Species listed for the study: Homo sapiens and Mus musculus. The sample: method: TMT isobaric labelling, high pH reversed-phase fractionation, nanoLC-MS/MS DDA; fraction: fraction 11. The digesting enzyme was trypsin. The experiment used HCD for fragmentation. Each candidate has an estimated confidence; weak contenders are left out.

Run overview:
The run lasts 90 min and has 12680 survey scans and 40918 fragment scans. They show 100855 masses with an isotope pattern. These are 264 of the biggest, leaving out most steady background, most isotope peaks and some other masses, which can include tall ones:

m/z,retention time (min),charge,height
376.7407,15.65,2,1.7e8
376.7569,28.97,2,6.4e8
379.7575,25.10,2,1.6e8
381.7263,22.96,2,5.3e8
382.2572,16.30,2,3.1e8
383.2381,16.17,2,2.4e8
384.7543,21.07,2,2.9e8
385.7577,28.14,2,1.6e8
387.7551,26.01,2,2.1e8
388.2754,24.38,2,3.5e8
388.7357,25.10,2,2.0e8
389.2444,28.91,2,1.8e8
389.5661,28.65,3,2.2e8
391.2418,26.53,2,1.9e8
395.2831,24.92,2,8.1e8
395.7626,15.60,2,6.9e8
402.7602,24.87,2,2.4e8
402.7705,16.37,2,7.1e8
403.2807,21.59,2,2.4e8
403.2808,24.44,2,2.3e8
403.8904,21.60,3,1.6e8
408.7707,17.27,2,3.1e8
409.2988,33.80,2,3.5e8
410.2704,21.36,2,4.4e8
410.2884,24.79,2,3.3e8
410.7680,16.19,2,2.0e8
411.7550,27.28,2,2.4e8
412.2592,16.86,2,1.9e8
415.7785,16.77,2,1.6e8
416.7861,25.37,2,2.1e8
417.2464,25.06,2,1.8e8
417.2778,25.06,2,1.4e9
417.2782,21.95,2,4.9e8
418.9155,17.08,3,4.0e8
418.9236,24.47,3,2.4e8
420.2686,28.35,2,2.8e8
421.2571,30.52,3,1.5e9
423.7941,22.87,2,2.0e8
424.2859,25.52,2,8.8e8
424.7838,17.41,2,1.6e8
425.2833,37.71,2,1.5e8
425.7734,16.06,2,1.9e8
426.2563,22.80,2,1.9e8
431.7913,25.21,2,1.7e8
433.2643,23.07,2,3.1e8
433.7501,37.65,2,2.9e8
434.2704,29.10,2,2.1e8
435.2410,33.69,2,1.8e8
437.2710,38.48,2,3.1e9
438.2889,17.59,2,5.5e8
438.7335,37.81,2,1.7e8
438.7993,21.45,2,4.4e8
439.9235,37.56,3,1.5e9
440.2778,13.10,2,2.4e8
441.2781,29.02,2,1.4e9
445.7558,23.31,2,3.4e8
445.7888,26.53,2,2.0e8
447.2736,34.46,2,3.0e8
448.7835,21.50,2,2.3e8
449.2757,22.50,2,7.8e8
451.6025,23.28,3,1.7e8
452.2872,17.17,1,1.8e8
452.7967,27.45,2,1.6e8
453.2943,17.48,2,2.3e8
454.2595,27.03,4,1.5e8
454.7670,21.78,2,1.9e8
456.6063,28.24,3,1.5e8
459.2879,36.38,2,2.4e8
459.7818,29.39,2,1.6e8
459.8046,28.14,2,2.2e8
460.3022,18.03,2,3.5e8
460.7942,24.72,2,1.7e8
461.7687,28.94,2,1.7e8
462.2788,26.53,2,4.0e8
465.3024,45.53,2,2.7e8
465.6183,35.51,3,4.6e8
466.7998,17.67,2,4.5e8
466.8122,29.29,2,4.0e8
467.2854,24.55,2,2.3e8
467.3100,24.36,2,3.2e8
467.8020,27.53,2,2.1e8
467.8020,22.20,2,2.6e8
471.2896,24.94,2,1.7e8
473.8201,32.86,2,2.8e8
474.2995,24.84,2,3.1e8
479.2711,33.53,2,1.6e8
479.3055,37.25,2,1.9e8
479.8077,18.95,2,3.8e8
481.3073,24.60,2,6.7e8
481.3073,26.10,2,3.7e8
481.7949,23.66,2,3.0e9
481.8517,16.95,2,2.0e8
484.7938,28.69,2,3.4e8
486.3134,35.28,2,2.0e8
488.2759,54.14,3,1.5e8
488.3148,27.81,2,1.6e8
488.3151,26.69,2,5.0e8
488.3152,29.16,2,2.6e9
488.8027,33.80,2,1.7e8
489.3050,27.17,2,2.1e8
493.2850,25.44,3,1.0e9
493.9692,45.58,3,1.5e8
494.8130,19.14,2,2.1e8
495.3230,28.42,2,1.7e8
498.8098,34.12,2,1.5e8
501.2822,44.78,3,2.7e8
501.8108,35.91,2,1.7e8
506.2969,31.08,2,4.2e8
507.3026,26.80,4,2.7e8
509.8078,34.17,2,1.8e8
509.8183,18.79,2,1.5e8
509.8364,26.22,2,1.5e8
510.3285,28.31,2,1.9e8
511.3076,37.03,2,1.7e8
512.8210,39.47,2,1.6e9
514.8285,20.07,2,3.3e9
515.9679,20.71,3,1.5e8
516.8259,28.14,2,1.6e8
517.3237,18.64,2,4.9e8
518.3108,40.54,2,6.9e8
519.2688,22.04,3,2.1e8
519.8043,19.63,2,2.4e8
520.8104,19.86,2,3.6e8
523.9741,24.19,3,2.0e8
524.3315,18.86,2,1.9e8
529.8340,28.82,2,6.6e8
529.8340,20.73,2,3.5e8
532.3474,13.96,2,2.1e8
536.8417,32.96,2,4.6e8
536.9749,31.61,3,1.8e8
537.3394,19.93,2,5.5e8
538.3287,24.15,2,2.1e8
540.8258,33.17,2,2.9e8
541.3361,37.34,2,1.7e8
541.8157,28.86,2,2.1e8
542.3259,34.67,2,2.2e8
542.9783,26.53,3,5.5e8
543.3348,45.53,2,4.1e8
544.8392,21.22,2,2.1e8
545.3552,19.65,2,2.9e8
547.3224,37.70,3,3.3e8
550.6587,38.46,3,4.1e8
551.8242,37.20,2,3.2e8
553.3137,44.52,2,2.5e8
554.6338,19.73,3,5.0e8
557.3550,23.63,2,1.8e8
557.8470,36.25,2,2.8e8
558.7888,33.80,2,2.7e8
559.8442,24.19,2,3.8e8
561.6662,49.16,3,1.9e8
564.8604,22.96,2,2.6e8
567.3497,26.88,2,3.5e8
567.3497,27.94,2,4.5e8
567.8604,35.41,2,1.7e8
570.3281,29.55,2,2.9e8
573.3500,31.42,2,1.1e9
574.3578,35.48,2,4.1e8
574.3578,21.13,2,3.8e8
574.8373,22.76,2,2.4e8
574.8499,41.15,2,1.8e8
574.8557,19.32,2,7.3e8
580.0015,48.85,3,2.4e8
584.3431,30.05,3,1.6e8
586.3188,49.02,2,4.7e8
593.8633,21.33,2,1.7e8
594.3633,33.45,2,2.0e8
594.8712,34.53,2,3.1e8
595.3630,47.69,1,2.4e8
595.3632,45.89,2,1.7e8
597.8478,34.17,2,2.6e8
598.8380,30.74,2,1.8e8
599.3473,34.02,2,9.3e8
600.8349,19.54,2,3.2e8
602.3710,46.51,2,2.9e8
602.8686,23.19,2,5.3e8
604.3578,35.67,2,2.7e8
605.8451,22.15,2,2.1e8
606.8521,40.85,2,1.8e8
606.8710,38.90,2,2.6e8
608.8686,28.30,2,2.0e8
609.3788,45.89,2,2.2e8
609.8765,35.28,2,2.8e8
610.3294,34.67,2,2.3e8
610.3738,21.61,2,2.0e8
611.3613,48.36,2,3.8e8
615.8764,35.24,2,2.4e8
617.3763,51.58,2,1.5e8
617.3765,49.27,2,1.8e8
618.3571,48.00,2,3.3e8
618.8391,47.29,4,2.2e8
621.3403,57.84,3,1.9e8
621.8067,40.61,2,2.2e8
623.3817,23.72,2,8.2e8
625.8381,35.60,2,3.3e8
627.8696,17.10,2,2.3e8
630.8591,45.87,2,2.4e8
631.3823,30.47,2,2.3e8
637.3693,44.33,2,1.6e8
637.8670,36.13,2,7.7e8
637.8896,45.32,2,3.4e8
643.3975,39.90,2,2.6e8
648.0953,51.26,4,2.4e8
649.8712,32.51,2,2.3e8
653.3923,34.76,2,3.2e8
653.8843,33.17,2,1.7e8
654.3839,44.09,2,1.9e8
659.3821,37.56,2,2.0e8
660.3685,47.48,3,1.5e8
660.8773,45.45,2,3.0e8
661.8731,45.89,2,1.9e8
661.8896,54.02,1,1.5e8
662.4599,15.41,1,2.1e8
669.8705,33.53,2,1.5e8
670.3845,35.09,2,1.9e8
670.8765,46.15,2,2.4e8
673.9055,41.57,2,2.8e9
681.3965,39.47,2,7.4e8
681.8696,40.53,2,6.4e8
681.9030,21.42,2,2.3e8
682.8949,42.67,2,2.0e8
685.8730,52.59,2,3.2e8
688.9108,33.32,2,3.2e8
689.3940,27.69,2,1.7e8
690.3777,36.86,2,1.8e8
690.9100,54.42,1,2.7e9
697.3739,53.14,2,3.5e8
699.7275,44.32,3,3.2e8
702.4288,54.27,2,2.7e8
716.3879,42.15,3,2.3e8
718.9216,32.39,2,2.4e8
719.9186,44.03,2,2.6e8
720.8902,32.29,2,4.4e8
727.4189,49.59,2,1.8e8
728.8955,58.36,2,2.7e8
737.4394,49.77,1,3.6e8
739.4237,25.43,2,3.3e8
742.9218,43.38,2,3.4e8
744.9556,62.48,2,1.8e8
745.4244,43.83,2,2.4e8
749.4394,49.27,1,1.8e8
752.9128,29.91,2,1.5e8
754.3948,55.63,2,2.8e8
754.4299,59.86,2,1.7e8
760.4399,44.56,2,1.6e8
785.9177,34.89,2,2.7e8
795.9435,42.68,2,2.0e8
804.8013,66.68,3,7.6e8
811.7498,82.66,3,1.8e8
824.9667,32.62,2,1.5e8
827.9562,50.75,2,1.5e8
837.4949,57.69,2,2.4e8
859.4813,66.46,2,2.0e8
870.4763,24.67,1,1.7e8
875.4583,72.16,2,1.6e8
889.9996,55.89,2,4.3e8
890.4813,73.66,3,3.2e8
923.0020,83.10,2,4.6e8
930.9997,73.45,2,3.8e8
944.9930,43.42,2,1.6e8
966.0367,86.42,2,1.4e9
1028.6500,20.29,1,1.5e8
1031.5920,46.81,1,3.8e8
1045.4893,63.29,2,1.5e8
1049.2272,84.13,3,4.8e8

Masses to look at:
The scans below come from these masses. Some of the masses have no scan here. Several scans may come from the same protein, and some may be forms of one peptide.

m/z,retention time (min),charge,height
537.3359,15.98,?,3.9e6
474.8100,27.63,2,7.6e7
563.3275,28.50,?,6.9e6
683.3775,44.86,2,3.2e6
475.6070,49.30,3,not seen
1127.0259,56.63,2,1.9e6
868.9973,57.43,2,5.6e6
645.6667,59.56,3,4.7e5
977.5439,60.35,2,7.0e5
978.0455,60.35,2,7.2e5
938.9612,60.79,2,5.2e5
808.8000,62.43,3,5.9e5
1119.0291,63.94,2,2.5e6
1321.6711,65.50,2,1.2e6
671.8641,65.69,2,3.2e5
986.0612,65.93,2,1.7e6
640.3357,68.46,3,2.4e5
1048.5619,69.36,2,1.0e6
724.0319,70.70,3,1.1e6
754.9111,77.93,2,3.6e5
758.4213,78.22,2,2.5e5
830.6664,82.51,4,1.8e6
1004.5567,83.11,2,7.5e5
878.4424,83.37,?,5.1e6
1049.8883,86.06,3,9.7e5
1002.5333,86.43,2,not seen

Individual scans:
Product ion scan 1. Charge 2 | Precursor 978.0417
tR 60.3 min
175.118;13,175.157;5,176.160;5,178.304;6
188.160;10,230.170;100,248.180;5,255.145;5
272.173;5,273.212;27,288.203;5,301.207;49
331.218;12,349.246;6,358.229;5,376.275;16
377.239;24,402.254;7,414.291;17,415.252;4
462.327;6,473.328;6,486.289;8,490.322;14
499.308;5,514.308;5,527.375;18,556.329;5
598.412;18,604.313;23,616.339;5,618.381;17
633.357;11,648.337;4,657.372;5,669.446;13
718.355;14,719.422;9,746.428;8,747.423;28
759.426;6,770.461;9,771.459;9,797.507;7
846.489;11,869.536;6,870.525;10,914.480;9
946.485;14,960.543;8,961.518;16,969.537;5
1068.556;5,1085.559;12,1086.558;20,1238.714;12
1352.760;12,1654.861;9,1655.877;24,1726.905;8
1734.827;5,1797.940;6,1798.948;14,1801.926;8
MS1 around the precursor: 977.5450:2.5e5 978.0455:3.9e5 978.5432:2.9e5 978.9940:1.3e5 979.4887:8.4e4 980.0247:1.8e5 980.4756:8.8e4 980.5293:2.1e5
Likeliest peptide: [+229.1629]-APASTLVPGVSEVSASPR as its M+1 isotope
Confidence in the match: 0.90
Identified fragments:
mz,ion
175.118,y1
272.173,y2
616.339,y6
1085.559,y11
301.207,b1
556.329,b4
657.372,b5
770.461,b6
869.536,b7
255.145,y2-NH3
273.212,a1
230.170,tag ion
771.459,b6 M+1
1086.558,y11 M+1

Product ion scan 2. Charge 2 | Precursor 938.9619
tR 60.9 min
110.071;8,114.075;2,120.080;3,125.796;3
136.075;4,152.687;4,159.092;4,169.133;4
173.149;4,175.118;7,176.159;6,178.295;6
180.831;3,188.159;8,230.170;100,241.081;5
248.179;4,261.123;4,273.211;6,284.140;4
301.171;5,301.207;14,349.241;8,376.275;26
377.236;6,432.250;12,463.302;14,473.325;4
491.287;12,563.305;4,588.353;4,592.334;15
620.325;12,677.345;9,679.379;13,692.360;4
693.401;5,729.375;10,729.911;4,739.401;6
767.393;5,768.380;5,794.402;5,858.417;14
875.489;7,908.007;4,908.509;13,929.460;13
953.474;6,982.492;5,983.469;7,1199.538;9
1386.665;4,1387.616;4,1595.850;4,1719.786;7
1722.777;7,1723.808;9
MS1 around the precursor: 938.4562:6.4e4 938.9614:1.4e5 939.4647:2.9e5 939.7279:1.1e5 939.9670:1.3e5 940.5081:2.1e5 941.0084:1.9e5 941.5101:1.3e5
Likeliest peptide: [+229.1629]-FNEFQGMDSESK[+229.1629]
Confidence in the match: 0.99
Identified fragments:
mz,ion
376.275,y1
463.302,y2
679.379,y4
794.402,y5
1386.665,y10
377.236,b1
491.287,b2
620.325,b3
767.393,b4
349.241,a1
592.334,a3
739.401,a4
120.080,imm F
230.170,tag ion

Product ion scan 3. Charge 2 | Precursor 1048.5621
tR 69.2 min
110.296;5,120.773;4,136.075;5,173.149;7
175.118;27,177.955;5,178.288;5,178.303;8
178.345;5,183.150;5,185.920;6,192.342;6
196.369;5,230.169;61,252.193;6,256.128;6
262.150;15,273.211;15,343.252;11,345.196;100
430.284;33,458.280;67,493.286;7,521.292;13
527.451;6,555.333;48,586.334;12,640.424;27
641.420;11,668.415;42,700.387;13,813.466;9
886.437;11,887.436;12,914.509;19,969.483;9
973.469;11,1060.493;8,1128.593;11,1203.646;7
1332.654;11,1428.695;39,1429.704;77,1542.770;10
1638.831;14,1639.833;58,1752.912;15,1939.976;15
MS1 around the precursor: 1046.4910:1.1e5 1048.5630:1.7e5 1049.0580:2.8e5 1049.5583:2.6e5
Likeliest peptide: [+229.1629]-DLPIPGTISSPGGGNLESR
Confidence in the match: 0.99
Identified fragments:
mz,ion
175.118,y1
262.150,y2
886.437,y9
973.469,y10
1060.493,y11
1428.695,y15
1638.831,y17
345.196,b1
458.280,b2
555.333,b3
668.415,b4
430.284,a2
640.424,a4
256.128,int. PGT
230.169,tag ion
887.436,y9 M+1

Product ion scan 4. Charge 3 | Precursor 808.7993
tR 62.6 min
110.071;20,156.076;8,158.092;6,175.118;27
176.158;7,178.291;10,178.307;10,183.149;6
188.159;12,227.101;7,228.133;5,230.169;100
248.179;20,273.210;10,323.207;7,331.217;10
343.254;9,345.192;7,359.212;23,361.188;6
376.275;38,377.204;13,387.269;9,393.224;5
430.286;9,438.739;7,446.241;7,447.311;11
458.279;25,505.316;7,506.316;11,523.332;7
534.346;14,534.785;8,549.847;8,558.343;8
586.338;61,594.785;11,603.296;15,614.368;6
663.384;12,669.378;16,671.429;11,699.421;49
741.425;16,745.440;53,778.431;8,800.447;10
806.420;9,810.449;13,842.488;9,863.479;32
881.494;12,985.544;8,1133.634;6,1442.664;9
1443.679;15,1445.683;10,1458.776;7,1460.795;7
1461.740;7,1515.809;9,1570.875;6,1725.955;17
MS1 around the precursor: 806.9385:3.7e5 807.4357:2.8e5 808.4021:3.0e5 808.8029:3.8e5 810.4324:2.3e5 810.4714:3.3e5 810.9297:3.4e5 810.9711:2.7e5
Likeliest peptide: [+229.1629]-EVQIPISNSEK[+229.1629]PQELVR
Confidence in the match: 0.99
Identified fragments:
mz,ion
175.118,y1
387.269,y3
741.425,y6
549.847,y7^2+
614.368,y8^2+
1515.809,y11
1725.955,y13
863.479,y13^2+
359.212,b1
458.279,b2
586.338,b3
699.421,b4
842.488,b11^2+
158.092,y1-NH3
331.217,a1
430.286,a2
558.343,a3
671.429,a4
230.169,tag ion

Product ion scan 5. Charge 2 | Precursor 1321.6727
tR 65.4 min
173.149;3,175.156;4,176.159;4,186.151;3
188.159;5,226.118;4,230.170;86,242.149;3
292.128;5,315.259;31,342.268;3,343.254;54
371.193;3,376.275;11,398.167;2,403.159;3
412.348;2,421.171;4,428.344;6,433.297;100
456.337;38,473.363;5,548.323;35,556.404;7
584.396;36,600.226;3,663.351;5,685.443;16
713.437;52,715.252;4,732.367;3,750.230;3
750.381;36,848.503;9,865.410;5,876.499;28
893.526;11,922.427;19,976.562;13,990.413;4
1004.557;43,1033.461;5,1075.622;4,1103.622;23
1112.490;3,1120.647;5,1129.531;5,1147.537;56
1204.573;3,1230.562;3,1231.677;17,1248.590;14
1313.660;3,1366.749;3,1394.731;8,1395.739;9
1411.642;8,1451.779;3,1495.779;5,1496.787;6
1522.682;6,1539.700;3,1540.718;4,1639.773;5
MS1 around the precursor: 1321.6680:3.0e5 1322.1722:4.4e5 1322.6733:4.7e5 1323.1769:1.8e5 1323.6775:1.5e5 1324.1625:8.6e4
Likeliest peptide: [+229.1629]-ILQEYQVQYTPQGDSDDGK[+229.1629]
Confidence in the match: 0.99
Identified fragments:
mz,ion
376.275,y1
433.297,y2
548.323,y3
663.351,y4
750.381,y5
865.410,y6
922.427,y7
1147.537,y9
1248.590,y10
1411.642,y11
1539.700,y12
343.254,b1
456.337,b2
584.396,b3
713.437,b4
876.499,b5
1004.557,b6
1103.622,b7
1231.677,b8
1394.731,b9
1495.779,b10
732.367,y5-H2O
1033.461,y8-NH3
1129.531,y9-H2O
1230.562,y10-H2O
1522.682,y12-NH3
315.259,a1
428.344,a2
556.404,a3
685.443,a4
848.503,a5
976.562,a6
1366.749,a9
226.118,int. PQ
242.149,int. LQ
292.128,int. YQ
371.193,int. LQE
398.167,int. PQGD
403.159,int. QEY-H2O
421.171,int. QEY
600.226,int. PQGDSD
230.170,tag ion
1395.739,b9 M+1
1496.787,b10 M+1

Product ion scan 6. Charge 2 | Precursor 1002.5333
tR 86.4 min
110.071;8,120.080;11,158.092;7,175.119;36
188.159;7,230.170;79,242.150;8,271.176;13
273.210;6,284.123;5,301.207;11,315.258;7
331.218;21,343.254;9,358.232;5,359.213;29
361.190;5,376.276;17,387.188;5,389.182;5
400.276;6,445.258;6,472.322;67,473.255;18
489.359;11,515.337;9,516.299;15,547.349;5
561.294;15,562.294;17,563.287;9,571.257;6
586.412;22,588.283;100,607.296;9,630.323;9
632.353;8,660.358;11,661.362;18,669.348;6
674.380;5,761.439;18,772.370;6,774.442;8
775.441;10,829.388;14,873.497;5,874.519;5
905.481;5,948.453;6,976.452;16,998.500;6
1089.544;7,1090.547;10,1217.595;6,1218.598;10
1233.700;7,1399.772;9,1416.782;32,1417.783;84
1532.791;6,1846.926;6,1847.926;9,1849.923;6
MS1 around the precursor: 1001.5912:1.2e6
Likeliest peptide: [+229.1629]-ENDPSGFLQISDALIR
Confidence in the match: 0.99
Identified fragments:
mz,ion
175.119,y1
472.322,y4
674.380,y6
660.358,y12^2+
1416.782,y13
359.213,b1
473.255,b2
588.283,b3
772.370,b5
829.388,b6
976.452,b7
1089.544,b8
1217.595,b9
158.092,y1-NH3
271.176,y2-NH3
1399.772,y13-NH3
571.257,b3-NH3
331.218,a1
445.258,a2
242.150,int. LQ
387.188,int. ISDA
389.182,int. PSGF
630.323,int. PSGFLQ
120.080,imm F
230.170,tag ion

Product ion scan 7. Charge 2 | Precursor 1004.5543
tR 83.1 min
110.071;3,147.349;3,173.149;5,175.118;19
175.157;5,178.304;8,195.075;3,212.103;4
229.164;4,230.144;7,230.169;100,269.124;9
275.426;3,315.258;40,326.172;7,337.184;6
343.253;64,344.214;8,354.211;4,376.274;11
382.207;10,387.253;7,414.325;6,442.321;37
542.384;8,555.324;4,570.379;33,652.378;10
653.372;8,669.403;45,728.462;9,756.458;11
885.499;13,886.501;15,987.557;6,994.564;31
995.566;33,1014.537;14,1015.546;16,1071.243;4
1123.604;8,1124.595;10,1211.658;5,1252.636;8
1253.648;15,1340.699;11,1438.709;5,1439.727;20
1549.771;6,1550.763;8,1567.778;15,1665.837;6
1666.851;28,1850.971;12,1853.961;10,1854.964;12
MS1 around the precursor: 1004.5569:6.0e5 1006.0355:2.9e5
Likeliest peptide: [+229.1629]-IVQWEEPVEPNGLIR
Confidence in the match: 0.99
Identified fragments:
mz,ion
175.118,y1
669.403,y6
994.564,y9
1123.604,y10
1252.636,y11
1438.709,y12
1665.837,y14
343.253,b1
442.321,b2
570.379,b3
756.458,b4
885.499,b5
1014.537,b6
555.324,y5-NH3
652.378,y6-NH3
1549.771,y13-NH3
315.258,a1
414.325,a2
542.384,a3
728.462,a4
212.103,int. PN
269.124,int. PNG
326.172,int. EPV
382.207,int. PNGL
230.169,tag ion
995.566,y9 M+1
1015.546,b6 M+1
1550.763,y13-NH3 M+1

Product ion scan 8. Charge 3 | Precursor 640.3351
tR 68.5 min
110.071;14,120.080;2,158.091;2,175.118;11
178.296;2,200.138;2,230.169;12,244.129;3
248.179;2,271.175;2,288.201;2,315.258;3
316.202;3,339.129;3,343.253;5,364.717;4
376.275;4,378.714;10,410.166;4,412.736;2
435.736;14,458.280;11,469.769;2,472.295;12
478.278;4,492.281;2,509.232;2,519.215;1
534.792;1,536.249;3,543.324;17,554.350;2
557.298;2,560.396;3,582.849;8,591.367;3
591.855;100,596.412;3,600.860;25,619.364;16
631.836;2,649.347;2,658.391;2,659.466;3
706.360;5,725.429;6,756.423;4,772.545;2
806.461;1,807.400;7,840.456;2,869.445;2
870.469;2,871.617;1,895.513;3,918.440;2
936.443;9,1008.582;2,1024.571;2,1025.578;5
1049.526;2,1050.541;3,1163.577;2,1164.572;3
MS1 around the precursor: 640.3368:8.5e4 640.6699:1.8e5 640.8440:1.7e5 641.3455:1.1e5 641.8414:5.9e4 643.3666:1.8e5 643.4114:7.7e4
Likeliest peptide: [+229.1629]-LEFHNIETGIMTER
Confidence in the match: 0.99
Identified fragments:
mz,ion
175.118,y1
536.249,y4
706.360,y6
807.400,y7
936.443,y8
1049.526,y9
1163.577,y10
343.253,b1
472.295,b2
619.364,b3
756.423,b4
378.714,b4^2+
870.469,b5
435.736,b5^2+
492.281,b6^2+
158.091,y1-NH3
918.440,y8-H2O
315.258,a1
591.367,a3
110.071,imm H
120.080,imm F
230.169,tag ion

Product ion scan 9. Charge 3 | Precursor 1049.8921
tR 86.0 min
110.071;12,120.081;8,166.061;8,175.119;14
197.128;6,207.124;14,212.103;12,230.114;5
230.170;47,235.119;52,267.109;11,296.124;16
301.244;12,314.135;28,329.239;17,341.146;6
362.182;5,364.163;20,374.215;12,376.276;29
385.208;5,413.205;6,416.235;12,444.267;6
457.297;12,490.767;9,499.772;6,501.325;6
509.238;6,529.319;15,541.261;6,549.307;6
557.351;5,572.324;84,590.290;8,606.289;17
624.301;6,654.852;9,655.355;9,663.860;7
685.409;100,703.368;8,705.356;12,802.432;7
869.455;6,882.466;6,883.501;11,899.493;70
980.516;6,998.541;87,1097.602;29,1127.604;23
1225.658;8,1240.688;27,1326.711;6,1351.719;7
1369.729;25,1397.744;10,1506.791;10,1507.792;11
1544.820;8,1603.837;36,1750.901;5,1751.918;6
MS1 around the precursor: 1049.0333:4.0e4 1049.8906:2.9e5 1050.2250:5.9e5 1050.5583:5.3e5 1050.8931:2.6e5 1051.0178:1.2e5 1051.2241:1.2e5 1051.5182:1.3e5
Likeliest peptide: [+229.1629]-VQDLPTDVQTAFPHELEVPVLSEAQR
Confidence in the match: 0.99
Identified fragments:
mz,ion
175.119,y1
374.215,y3
590.290,y5
703.368,y6
899.493,y8
1127.604,y10
1240.688,y11
1369.729,y12
1506.791,y13
1603.837,y14
1750.901,y15
329.239,b1
457.297,b2
572.324,b3
685.409,b4
883.501,b6
998.541,b7
1097.602,b8
1225.658,b9
1326.711,b10
1397.744,b11
1544.820,b12
882.466,y8-NH3
1351.719,y12-H2O
980.516,b7-H2O
301.244,a1
197.128,int. VP
207.124,int. PH-CO
212.103,int. QT-H2O
230.114,int. QT
235.119,int. PH
267.109,int. HE
296.124,int. PTD-H2O
314.135,int. PTD
364.163,int. PHE
413.205,int. PTDV
509.238,int. HELE
541.261,int. PTDVQ
606.289,int. PHELE
705.356,int. PHELEV
110.071,imm H
120.081,imm F
230.170,tag ion
1507.792,y13 M+1
1751.918,y15 M+1

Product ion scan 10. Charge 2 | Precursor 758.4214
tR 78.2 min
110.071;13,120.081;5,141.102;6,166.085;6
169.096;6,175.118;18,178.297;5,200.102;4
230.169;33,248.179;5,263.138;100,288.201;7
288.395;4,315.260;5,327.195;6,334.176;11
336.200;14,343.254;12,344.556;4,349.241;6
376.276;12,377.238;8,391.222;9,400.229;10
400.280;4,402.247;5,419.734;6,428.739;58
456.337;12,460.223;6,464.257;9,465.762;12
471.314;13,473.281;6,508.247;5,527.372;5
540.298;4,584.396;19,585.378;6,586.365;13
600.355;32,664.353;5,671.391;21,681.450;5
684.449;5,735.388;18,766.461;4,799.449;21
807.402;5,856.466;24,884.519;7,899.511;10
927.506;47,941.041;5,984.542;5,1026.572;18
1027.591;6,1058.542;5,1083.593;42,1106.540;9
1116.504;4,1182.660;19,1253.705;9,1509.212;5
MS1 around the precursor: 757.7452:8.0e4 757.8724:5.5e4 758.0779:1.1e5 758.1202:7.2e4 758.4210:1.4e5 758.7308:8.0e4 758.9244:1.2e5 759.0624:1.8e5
Likeliest peptide: [+229.1629]-GLAEAQGAVGVAPF
Confidence in the match: 0.99
Identified fragments:
mz,ion
166.085,y1
263.138,y2
334.176,y3
400.280,b2
471.314,b3
600.355,b4
671.391,b5
799.449,b6
856.466,b7
927.506,b8
1026.572,b9
1083.593,b10
1182.660,b11
1253.705,b12
899.511,a8
141.102,int. AP-CO
169.096,int. AP
200.102,int. AQ
120.081,imm F
230.169,tag ion

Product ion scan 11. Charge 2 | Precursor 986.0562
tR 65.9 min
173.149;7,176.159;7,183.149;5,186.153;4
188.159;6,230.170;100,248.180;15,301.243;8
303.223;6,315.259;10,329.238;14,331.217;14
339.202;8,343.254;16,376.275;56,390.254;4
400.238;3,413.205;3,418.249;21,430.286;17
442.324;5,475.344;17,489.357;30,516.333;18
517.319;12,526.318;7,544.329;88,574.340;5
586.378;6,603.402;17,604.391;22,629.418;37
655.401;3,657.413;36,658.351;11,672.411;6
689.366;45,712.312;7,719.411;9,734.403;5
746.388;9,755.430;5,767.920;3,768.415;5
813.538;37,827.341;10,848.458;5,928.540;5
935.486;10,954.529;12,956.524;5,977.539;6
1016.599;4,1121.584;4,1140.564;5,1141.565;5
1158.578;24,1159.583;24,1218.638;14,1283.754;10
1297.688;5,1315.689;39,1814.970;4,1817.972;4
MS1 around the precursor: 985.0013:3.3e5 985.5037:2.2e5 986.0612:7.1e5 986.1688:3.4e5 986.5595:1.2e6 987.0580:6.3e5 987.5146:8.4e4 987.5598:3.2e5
Likeliest peptide: [+229.1629]-TSVGDGPLSDPIQVK[+229.1629]
Confidence in the match: 0.90
Identified fragments:
mz,ion
376.275,y1
475.344,y2
603.402,y3
813.538,y5
331.217,b1
418.249,b2
517.319,b3
574.340,b4
689.366,b5
746.388,b6
956.524,b8
1158.578,b10
586.378,y3-NH3
400.238,b2-H2O
1140.564,b10-H2O
303.223,a1
390.254,a2
977.539,p-NH3^2+
339.202,int. PIQ
413.205,int. PLSD
230.170,tag ion
1141.565,b10-H2O M+1
1159.583,b10 M+1

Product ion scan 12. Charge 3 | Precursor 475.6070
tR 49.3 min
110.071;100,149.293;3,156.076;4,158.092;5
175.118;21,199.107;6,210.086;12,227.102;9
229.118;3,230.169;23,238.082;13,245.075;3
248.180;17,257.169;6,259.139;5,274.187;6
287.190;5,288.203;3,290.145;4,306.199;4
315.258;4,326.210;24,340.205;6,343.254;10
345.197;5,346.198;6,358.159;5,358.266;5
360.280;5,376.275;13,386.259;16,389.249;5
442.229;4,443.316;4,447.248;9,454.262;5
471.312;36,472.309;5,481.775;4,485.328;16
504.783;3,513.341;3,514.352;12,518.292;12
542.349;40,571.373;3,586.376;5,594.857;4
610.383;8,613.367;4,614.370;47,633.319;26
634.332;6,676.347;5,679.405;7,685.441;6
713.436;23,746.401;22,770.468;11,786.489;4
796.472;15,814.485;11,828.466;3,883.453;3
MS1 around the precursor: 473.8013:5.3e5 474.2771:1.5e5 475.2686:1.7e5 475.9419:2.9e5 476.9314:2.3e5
Likeliest peptide: [+229.1629]-LQAHLDELTR
Confidence in the match: 0.99
Identified fragments:
mz,ion
175.118,y1
389.249,y3
518.292,y4
633.319,y5
746.401,y6
883.453,y7
442.229,y7^2+
343.254,b1
471.312,b2
542.349,b3
679.405,b4
340.205,b4^2+
454.262,b6^2+
158.092,y1-NH3
259.139,y2-NH3
315.258,a1
443.316,a2
514.352,a3
229.118,int. LD
245.075,int. DE
358.159,int. LDE
110.071,imm H
230.169,tag ion

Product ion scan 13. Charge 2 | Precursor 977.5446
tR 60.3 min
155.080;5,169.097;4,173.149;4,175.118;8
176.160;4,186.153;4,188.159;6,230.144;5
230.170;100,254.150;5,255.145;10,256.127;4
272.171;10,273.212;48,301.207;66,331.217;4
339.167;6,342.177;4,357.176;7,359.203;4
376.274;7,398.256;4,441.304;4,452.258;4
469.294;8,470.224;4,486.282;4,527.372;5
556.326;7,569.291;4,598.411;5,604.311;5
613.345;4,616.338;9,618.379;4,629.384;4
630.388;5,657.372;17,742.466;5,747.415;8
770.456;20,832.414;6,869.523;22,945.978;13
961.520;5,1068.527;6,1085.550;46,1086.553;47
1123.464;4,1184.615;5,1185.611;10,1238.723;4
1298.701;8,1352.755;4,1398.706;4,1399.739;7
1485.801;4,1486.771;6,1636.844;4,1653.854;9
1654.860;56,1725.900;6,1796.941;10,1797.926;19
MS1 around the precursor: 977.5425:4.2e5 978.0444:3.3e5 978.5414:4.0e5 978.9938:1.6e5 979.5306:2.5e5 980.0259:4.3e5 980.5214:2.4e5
Likeliest peptide: [+229.1629]-APASTLVPGVSEVSASPR
Confidence in the match: 0.99
Identified fragments:
mz,ion
175.118,y1
272.171,y2
359.203,y3
616.338,y6
832.414,y8
1085.550,y11
1184.615,y12
1485.801,y15
1653.854,y17
301.207,b1
398.256,b2
469.294,b3
556.326,b4
657.372,b5
770.456,b6
869.523,b7
255.145,y2-NH3
342.177,y3-NH3
1068.527,y11-NH3
1636.844,y17-NH3
273.212,a1
441.304,a3
742.466,a6
155.080,int. PG
169.097,int. PA
254.150,int. VPG
256.127,int. PAS
357.176,int. PAST
470.224,int. PGVSE
569.291,int. PGVSEV
230.170,tag ion
1086.553,y11 M+1

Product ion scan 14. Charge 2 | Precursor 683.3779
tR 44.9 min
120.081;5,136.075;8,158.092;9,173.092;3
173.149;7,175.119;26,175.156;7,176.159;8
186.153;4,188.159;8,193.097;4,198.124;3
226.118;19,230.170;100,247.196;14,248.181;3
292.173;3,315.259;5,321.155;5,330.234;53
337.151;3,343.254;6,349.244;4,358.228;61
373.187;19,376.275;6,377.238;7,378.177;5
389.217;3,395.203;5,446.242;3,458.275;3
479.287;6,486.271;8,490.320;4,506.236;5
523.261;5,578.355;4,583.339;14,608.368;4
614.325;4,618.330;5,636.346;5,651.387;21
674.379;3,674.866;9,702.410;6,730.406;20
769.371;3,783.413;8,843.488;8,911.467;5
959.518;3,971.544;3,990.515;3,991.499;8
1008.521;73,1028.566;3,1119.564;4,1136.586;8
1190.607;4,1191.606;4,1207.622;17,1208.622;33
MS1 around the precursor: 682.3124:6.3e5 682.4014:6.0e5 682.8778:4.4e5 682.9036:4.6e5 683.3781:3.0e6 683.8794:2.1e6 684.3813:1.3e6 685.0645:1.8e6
Likeliest peptide: [+229.1629]-QPQFIQGYR
Confidence in the match: 0.99
Identified fragments:
mz,ion
175.119,y1
395.203,y3
523.261,y4
636.346,y5
783.413,y6
911.467,y7
1008.521,y8
358.228,b1
583.339,b3
730.406,b4
843.488,b5
971.544,b6
1028.566,b7
158.092,y1-NH3
321.155,y2-NH3
378.177,y3-NH3
506.236,y4-NH3
991.499,y8-NH3
330.234,a1
702.410,a4
674.379,p-H2O^2+
674.866,p-NH3^2+
198.124,int. PQ-CO
226.118,int. PQ
373.187,int. PQF
389.217,int. QFI
446.242,int. FIQG
486.271,int. PQFI
614.325,int. PQFIQ
120.081,imm F
136.075,imm Y
230.170,tag ion

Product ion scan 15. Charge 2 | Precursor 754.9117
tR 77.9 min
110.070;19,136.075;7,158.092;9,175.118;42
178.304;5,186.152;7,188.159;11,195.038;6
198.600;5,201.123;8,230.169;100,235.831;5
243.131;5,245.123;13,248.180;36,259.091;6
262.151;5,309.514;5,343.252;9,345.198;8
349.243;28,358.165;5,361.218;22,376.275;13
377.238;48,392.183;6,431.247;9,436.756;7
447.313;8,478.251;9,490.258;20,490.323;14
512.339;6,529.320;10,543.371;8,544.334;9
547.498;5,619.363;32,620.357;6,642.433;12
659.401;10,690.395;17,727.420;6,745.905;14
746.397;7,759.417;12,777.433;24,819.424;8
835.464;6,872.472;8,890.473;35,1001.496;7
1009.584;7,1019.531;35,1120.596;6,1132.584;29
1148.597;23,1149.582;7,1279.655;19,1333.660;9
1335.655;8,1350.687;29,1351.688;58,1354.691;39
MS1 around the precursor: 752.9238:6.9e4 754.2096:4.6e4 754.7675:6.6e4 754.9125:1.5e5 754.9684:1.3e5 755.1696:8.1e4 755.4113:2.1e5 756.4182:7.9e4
Likeliest peptide: [+229.1629]-FLEASLEEVSR
Confidence in the match: 0.99
Identified fragments:
mz,ion
175.118,y1
262.151,y2
361.218,y3
490.258,y4
819.424,y7
890.473,y8
1132.584,y10
377.238,b1
490.323,b2
619.363,b3
690.395,b4
777.433,b5
1148.597,b8
158.092,y1-NH3
245.123,y2-NH3
1001.496,y9-H2O
759.417,b5-H2O
349.243,a1
745.905,p-H2O^2+
746.397,p-NH3^2+
201.123,int. SL
259.091,int. EE
230.169,tag ion

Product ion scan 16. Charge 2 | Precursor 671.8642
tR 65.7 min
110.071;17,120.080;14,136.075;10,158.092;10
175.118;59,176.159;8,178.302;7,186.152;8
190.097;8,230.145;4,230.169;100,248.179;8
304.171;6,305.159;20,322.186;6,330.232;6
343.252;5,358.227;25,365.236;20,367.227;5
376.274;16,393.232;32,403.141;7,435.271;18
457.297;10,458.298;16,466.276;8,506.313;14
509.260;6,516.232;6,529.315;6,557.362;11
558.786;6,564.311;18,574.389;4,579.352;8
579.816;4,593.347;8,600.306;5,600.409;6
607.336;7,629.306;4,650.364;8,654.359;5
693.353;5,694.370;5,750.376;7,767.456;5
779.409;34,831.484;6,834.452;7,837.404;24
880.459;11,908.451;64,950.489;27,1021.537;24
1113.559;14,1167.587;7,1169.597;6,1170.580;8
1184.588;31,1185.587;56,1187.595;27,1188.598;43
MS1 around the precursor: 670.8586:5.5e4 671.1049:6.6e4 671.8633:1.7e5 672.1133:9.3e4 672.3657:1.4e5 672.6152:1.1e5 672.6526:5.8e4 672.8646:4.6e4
Likeliest peptide: [+229.1629]-YLSGEEIFR
Confidence in the match: 0.99
Identified fragments:
mz,ion
175.118,y1
322.186,y2
435.271,y3
564.311,y4
693.353,y5
750.376,y6
837.404,y7
950.489,y8
393.232,b1
506.313,b2
593.347,b3
650.364,b4
779.409,b5
908.451,b6
1021.537,b7
158.092,y1-NH3
305.159,y2-NH3
365.236,a1
880.459,a6
403.141,int. SGEE
120.080,imm F
136.075,imm Y
230.169,tag ion

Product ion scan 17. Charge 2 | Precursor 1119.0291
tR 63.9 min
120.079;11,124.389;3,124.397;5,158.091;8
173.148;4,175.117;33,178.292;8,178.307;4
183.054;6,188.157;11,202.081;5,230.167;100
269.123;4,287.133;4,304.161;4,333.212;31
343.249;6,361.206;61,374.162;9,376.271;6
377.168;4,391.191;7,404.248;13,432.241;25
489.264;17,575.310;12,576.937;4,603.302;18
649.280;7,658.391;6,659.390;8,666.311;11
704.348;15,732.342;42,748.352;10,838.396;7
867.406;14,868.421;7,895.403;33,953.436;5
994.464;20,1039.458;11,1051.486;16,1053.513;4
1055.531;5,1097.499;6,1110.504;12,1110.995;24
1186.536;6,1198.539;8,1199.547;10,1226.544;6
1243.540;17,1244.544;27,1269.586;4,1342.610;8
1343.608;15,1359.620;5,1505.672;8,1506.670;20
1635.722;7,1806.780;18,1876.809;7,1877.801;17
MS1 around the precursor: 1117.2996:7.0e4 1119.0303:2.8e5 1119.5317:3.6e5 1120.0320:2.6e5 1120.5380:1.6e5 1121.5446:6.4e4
Likeliest peptide: [+229.1629]-MAGNEYVGFSNATFQSER
Confidence in the match: 0.99
Identified fragments:
mz,ion
175.117,y1
304.161,y2
391.191,y3
666.311,y5
838.396,y7
1039.458,y9
1186.536,y10
1243.540,y11
1342.610,y12
1505.672,y13
1876.809,y17
361.206,b1
432.241,b2
489.264,b3
603.302,b4
732.342,b5
895.403,b6
994.464,b7
1051.486,b8
158.091,y1-NH3
287.133,y2-NH3
374.162,y3-NH3
649.280,y5-NH3
1226.544,y11-NH3
333.212,a1
404.248,a2
575.310,a4
704.348,a5
867.406,a6
1110.504,p-NH3^2+
202.081,int. SN
120.079,imm F
230.167,tag ion

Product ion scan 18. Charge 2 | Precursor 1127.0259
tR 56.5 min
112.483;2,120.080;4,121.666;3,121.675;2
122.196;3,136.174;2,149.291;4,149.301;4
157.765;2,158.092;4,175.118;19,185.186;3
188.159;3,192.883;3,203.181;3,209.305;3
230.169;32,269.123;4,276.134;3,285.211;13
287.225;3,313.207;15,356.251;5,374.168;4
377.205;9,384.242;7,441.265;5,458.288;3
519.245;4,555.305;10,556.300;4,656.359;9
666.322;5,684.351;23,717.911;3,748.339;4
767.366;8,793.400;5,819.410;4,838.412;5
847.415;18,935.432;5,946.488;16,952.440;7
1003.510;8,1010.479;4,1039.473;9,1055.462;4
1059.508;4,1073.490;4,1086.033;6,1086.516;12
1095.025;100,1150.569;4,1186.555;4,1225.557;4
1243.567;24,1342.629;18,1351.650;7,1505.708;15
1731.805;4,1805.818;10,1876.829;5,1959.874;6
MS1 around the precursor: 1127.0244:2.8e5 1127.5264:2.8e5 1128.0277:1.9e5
Against scan 17, this peptide measures about 15.99 Da heavier. Recurring here: scan 17's y1, y5, y7, y9, y10, y11, y12 and y17. Shifted by that mass: that scan's b1 to 377.205, b5 to 748.339, b7 to 1010.479.
Likeliest peptide: [+229.1629]-M[+15.9949]AGNEYVGFSNATFQSER
Confidence in the match: 0.99
Identified fragments:
mz,ion
175.118,y1
519.245,y4
666.322,y5
767.366,y6
838.412,y7
952.440,y8
1039.473,y9
1186.555,y10
1243.567,y11
1342.629,y12
1505.708,y13
1805.818,y16
1876.829,y17
377.205,b1
748.339,b5
1010.479,b7
158.092,y1-NH3
374.168,y3-NH3
935.432,y8-NH3
1225.557,y11-H2O
384.242,b2-CH4SO
441.265,b3-CH4SO
555.305,b4-CH4SO
684.351,b5-CH4SO
847.415,b6-CH4SO
1150.569,b9-CH4SO
1351.650,b11-CH4SO
1095.025,p-CH4SO^2+
120.080,imm F
230.169,tag ion

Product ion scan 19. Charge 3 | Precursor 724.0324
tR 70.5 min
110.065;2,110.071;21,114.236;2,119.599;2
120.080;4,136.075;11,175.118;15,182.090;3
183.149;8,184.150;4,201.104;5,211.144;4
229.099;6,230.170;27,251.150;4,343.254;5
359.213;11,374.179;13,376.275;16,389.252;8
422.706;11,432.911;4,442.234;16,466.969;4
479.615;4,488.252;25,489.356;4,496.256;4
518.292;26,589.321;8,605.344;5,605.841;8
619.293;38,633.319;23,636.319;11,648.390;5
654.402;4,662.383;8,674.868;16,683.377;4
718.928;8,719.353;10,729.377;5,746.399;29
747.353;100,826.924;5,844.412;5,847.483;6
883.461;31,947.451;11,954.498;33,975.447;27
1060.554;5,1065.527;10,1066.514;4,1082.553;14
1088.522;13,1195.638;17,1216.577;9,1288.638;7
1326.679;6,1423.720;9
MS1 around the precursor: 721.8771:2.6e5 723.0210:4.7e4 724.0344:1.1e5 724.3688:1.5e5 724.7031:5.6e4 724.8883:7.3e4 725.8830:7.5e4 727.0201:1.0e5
Compared with scan 12, this peptide measures about 745.28 Da heavier. The peaks in common include scan 12's y1, y3, y4, y5, y6, y7 and y7^2+. Shifted by that mass: scan 12's b1 to 1088.522 (b7 here), b2 to 1216.577 (b8 here).
Likeliest peptide: [+229.1629]-EEMQPMLQAHLDELTR
Confidence in the match: 0.99
Identified fragments:
mz,ion
175.118,y1
389.252,y3
518.292,y4
633.319,y5
746.399,y6
883.461,y7
442.234,y7^2+
954.498,y8
1082.553,y9
1195.638,y10
1326.679,y11
1423.720,y12
359.213,b1
488.252,b2
619.293,b3
747.353,b4
844.412,b5
975.447,b6
1088.522,b7
1216.577,b8
729.377,y6-NH3
1065.527,y9-NH3
589.321,y10-H2O^2+
719.353,a4
947.451,a6
201.104,int. PM-CO
229.099,int. PM
251.150,int. HL
110.071,imm H
230.170,tag ion

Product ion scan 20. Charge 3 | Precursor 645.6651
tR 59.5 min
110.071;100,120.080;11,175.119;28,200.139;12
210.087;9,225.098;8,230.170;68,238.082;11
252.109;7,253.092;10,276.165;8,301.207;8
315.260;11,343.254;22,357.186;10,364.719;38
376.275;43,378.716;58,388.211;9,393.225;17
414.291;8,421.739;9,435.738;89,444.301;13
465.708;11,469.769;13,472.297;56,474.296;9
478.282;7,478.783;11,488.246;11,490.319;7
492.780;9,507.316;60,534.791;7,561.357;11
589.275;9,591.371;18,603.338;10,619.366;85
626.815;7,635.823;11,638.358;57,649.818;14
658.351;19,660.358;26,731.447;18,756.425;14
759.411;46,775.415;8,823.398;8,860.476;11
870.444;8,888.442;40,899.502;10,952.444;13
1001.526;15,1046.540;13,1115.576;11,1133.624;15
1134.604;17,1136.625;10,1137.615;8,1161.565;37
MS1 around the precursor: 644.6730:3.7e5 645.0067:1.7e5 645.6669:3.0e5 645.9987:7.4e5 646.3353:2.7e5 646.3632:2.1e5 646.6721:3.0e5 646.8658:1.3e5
Relative to scan 8, this peptide measures about 15.99 Da heavier. The peaks in common include scan 8's b1, b2, b3, b4, b4^2+, b5^2+ and y1. Shifted by that mass: scan 8's y7 to 823.398, y8 to 952.444.
Likeliest peptide: [+229.1629]-LEFHNIETGIM[+15.9949]TER
Confidence in the match: 0.99
Identified fragments:
mz,ion
175.119,y1
823.398,y7
952.444,y8
343.254,b1
472.297,b2
619.366,b3
756.425,b4
378.716,b4^2+
435.738,b5^2+
488.246,y4-CH4SO
658.351,y6-CH4SO
888.442,y8-CH4SO
1001.526,y9-CH4SO
1115.576,y10-CH4SO
1161.565,y10-H2O
649.818,y11-H2O^2+
315.260,a1
444.301,a2
591.371,a3
252.109,int. HN
110.071,imm H
120.080,imm F
230.170,tag ion

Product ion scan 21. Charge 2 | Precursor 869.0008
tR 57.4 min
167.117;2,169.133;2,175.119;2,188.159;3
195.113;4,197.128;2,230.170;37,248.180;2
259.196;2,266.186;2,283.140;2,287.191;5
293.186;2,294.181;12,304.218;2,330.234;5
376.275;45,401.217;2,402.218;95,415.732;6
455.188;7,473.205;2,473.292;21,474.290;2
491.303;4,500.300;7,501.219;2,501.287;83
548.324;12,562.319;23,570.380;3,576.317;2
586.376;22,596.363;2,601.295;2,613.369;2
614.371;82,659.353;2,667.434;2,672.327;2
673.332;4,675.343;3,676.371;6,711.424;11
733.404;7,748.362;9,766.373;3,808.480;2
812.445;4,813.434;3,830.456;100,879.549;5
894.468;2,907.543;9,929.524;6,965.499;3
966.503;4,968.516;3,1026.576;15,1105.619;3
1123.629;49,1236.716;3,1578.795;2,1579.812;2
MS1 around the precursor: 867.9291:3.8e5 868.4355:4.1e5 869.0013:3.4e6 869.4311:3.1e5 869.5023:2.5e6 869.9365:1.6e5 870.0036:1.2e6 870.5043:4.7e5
Likeliest peptide: [+229.1629]-GDVLPPVPGQGDK[+229.1629]
Confidence in the match: 0.99
Identified fragments:
mz,ion
376.275,y1
491.303,y2
548.324,y3
733.404,y5
830.456,y6
415.732,y6^2+
929.524,y7
1026.576,y8
1123.629,y9
562.319,y9^2+
1236.716,y10
287.191,b1
402.218,b2
501.287,b3
614.371,b4
711.424,b5
808.480,b6
907.543,b7
659.353,y4-NH3
812.445,y6-H2O
813.434,y6-NH3
1105.619,y9-H2O
596.363,b4-H2O
259.196,a1
473.292,a3
586.376,a4
879.549,a7
167.117,int. PP-CO
169.133,int. PV-CO
195.113,int. PP
197.128,int. PV
283.140,int. PGQ
294.181,int. PPV
455.188,int. PGQGD
576.317,int. PPVPGQ
230.170,tag ion

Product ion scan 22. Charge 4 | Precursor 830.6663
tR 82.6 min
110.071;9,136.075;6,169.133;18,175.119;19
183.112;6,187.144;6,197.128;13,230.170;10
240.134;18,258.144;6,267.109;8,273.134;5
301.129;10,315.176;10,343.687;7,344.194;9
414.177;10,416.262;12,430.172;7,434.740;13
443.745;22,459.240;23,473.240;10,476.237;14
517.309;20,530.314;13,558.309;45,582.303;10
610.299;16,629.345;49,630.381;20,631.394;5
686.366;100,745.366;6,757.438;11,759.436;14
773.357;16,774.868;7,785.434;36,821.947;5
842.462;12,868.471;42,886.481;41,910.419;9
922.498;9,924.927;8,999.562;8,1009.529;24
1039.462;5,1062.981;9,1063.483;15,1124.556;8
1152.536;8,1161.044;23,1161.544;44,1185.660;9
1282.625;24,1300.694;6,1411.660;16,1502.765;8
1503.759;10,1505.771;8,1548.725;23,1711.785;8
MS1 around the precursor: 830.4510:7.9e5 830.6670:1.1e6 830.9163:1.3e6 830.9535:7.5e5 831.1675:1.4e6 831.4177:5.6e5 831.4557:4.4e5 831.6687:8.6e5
Likeliest peptide: [+229.1629]-DNVAGVTLPVFEHYHEGTDSYELTGLAR
Confidence in the match: 0.99
Identified fragments:
mz,ion
175.119,y1
416.262,y4
517.309,y5
759.436,y7
922.498,y8
1009.529,y9
1124.556,y10
1282.625,y12
1411.660,y13
1548.725,y14
774.868,y14^2+
1711.785,y15
924.927,y16^2+
1062.981,y18^2+
1161.044,y20^2+
459.240,b2
558.309,b3
629.345,b4
686.366,b5
785.434,b6
886.481,b7
999.562,b8
1152.536,y20-NH3^2+
868.471,b7-H2O
530.314,a3
757.438,a6
169.133,int. PV-CO
197.128,int. PV
240.134,int. GVT-H2O
258.144,int. GVT
267.109,int. EH
273.134,int. HY-CO
301.129,int. HY
344.194,int. PVF
414.177,int. FEH
430.172,int. EHY
473.240,int. PVFE
610.299,int. PVFEH
773.357,int. PVFEHY
110.071,imm H
136.075,imm Y
230.170,tag ion
1063.483,y18^2+ M+1
1161.544,y20^2+ M+1

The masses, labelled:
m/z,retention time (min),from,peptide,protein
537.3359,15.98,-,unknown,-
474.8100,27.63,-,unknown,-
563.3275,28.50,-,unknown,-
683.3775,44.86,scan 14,[+229.1629]-QPQFIQGYR,Robo2
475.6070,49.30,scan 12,[+229.1629]-LQAHLDELTR,Robo2
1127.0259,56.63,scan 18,[+229.1629]-M[+15.9949]AGNEYVGFSNATFQSER,Gls
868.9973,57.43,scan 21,[+229.1629]-GDVLPPVPGQGDK[+229.1629],Robo2
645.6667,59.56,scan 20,[+229.1629]-LEFHNIETGIM[+15.9949]TER,Nrxn2
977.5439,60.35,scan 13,[+229.1629]-APASTLVPGVSEVSASPR,Srcap
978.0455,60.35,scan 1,[+229.1629]-APASTLVPGVSEVSASPR as its M+1 isotope,Srcap
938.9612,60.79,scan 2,[+229.1629]-FNEFQGMDSESK[+229.1629],Robo2
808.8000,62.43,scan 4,[+229.1629]-EVQIPISNSEK[+229.1629]PQELVR,Srcap
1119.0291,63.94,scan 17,[+229.1629]-MAGNEYVGFSNATFQSER,Gls
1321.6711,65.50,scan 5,[+229.1629]-ILQEYQVQYTPQGDSDDGK[+229.1629],Gls
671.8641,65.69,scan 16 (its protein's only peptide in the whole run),[+229.1629]-YLSGEEIFR,Man1a1 (rests on one peptide)
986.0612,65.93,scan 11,[+229.1629]-TSVGDGPLSDPIQVK[+229.1629],Ptprs
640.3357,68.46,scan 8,[+229.1629]-LEFHNIETGIMTER,Nrxn2
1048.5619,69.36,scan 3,[+229.1629]-DLPIPGTISSPGGGNLESR,Srcap
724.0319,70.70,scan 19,[+229.1629]-EEMQPMLQAHLDELTR,Robo2
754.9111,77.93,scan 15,[+229.1629]-FLEASLEEVSR,Srcap
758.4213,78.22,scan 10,[+229.1629]-GLAEAQGAVGVAPF,Nrxn2
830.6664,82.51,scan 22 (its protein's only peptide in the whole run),[+229.1629]-DNVAGVTLPVFEHYHEGTDSYELTGLAR,Atp6v1d (rests on one peptide)
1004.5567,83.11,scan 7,[+229.1629]-IVQWEEPVEPNGLIR,Ptprs
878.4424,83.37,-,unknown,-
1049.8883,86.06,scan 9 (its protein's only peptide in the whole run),[+229.1629]-VQDLPTDVQTAFPHELEVPVLSEAQR,Pex6 (rests on one peptide)
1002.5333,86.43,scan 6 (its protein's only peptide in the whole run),[+229.1629]-ENDPSGFLQISDALIR,Trim9 (rests on one peptide)

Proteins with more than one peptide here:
- Scans 1, 3, 4, 13 and 15: 4 peptides of Snf2-related CREBBP activator protein (Srcap, A0A087WQ44). These scans cover residues 2321-2331, 2725-2741, 2817-2834 and 2993-3011 of its 3271 residues.
- Scans 2, 12, 14, 19 and 21: 5 peptides of Roundabout homolog 2 (Robo2, Q7TPD3). These scans cover residues 665-673, 720-731, 955-967 and 1162-1177 of its 1470 residues.
- Scans 5, 17 and 18: 2 peptides of Glutaminase kidney isoform, mitochondrial (Gls, D3Z7P3). These scans cover residues 370-387 and 643-661 of its 674 residues.
- Scans 7 and 11: 2 peptides of Receptor-type tyrosine-protein phosphatase S (Ptprs, B0V2N1). These scans cover residues 431-445 and 492-506 of its 1907 residues.
- Scans 8, 10 and 20: 2 peptides of Neurexin-2 (Nrxn2, E9Q7X7). These scans cover residues 672-685 and 855-868 of its 1710 residues.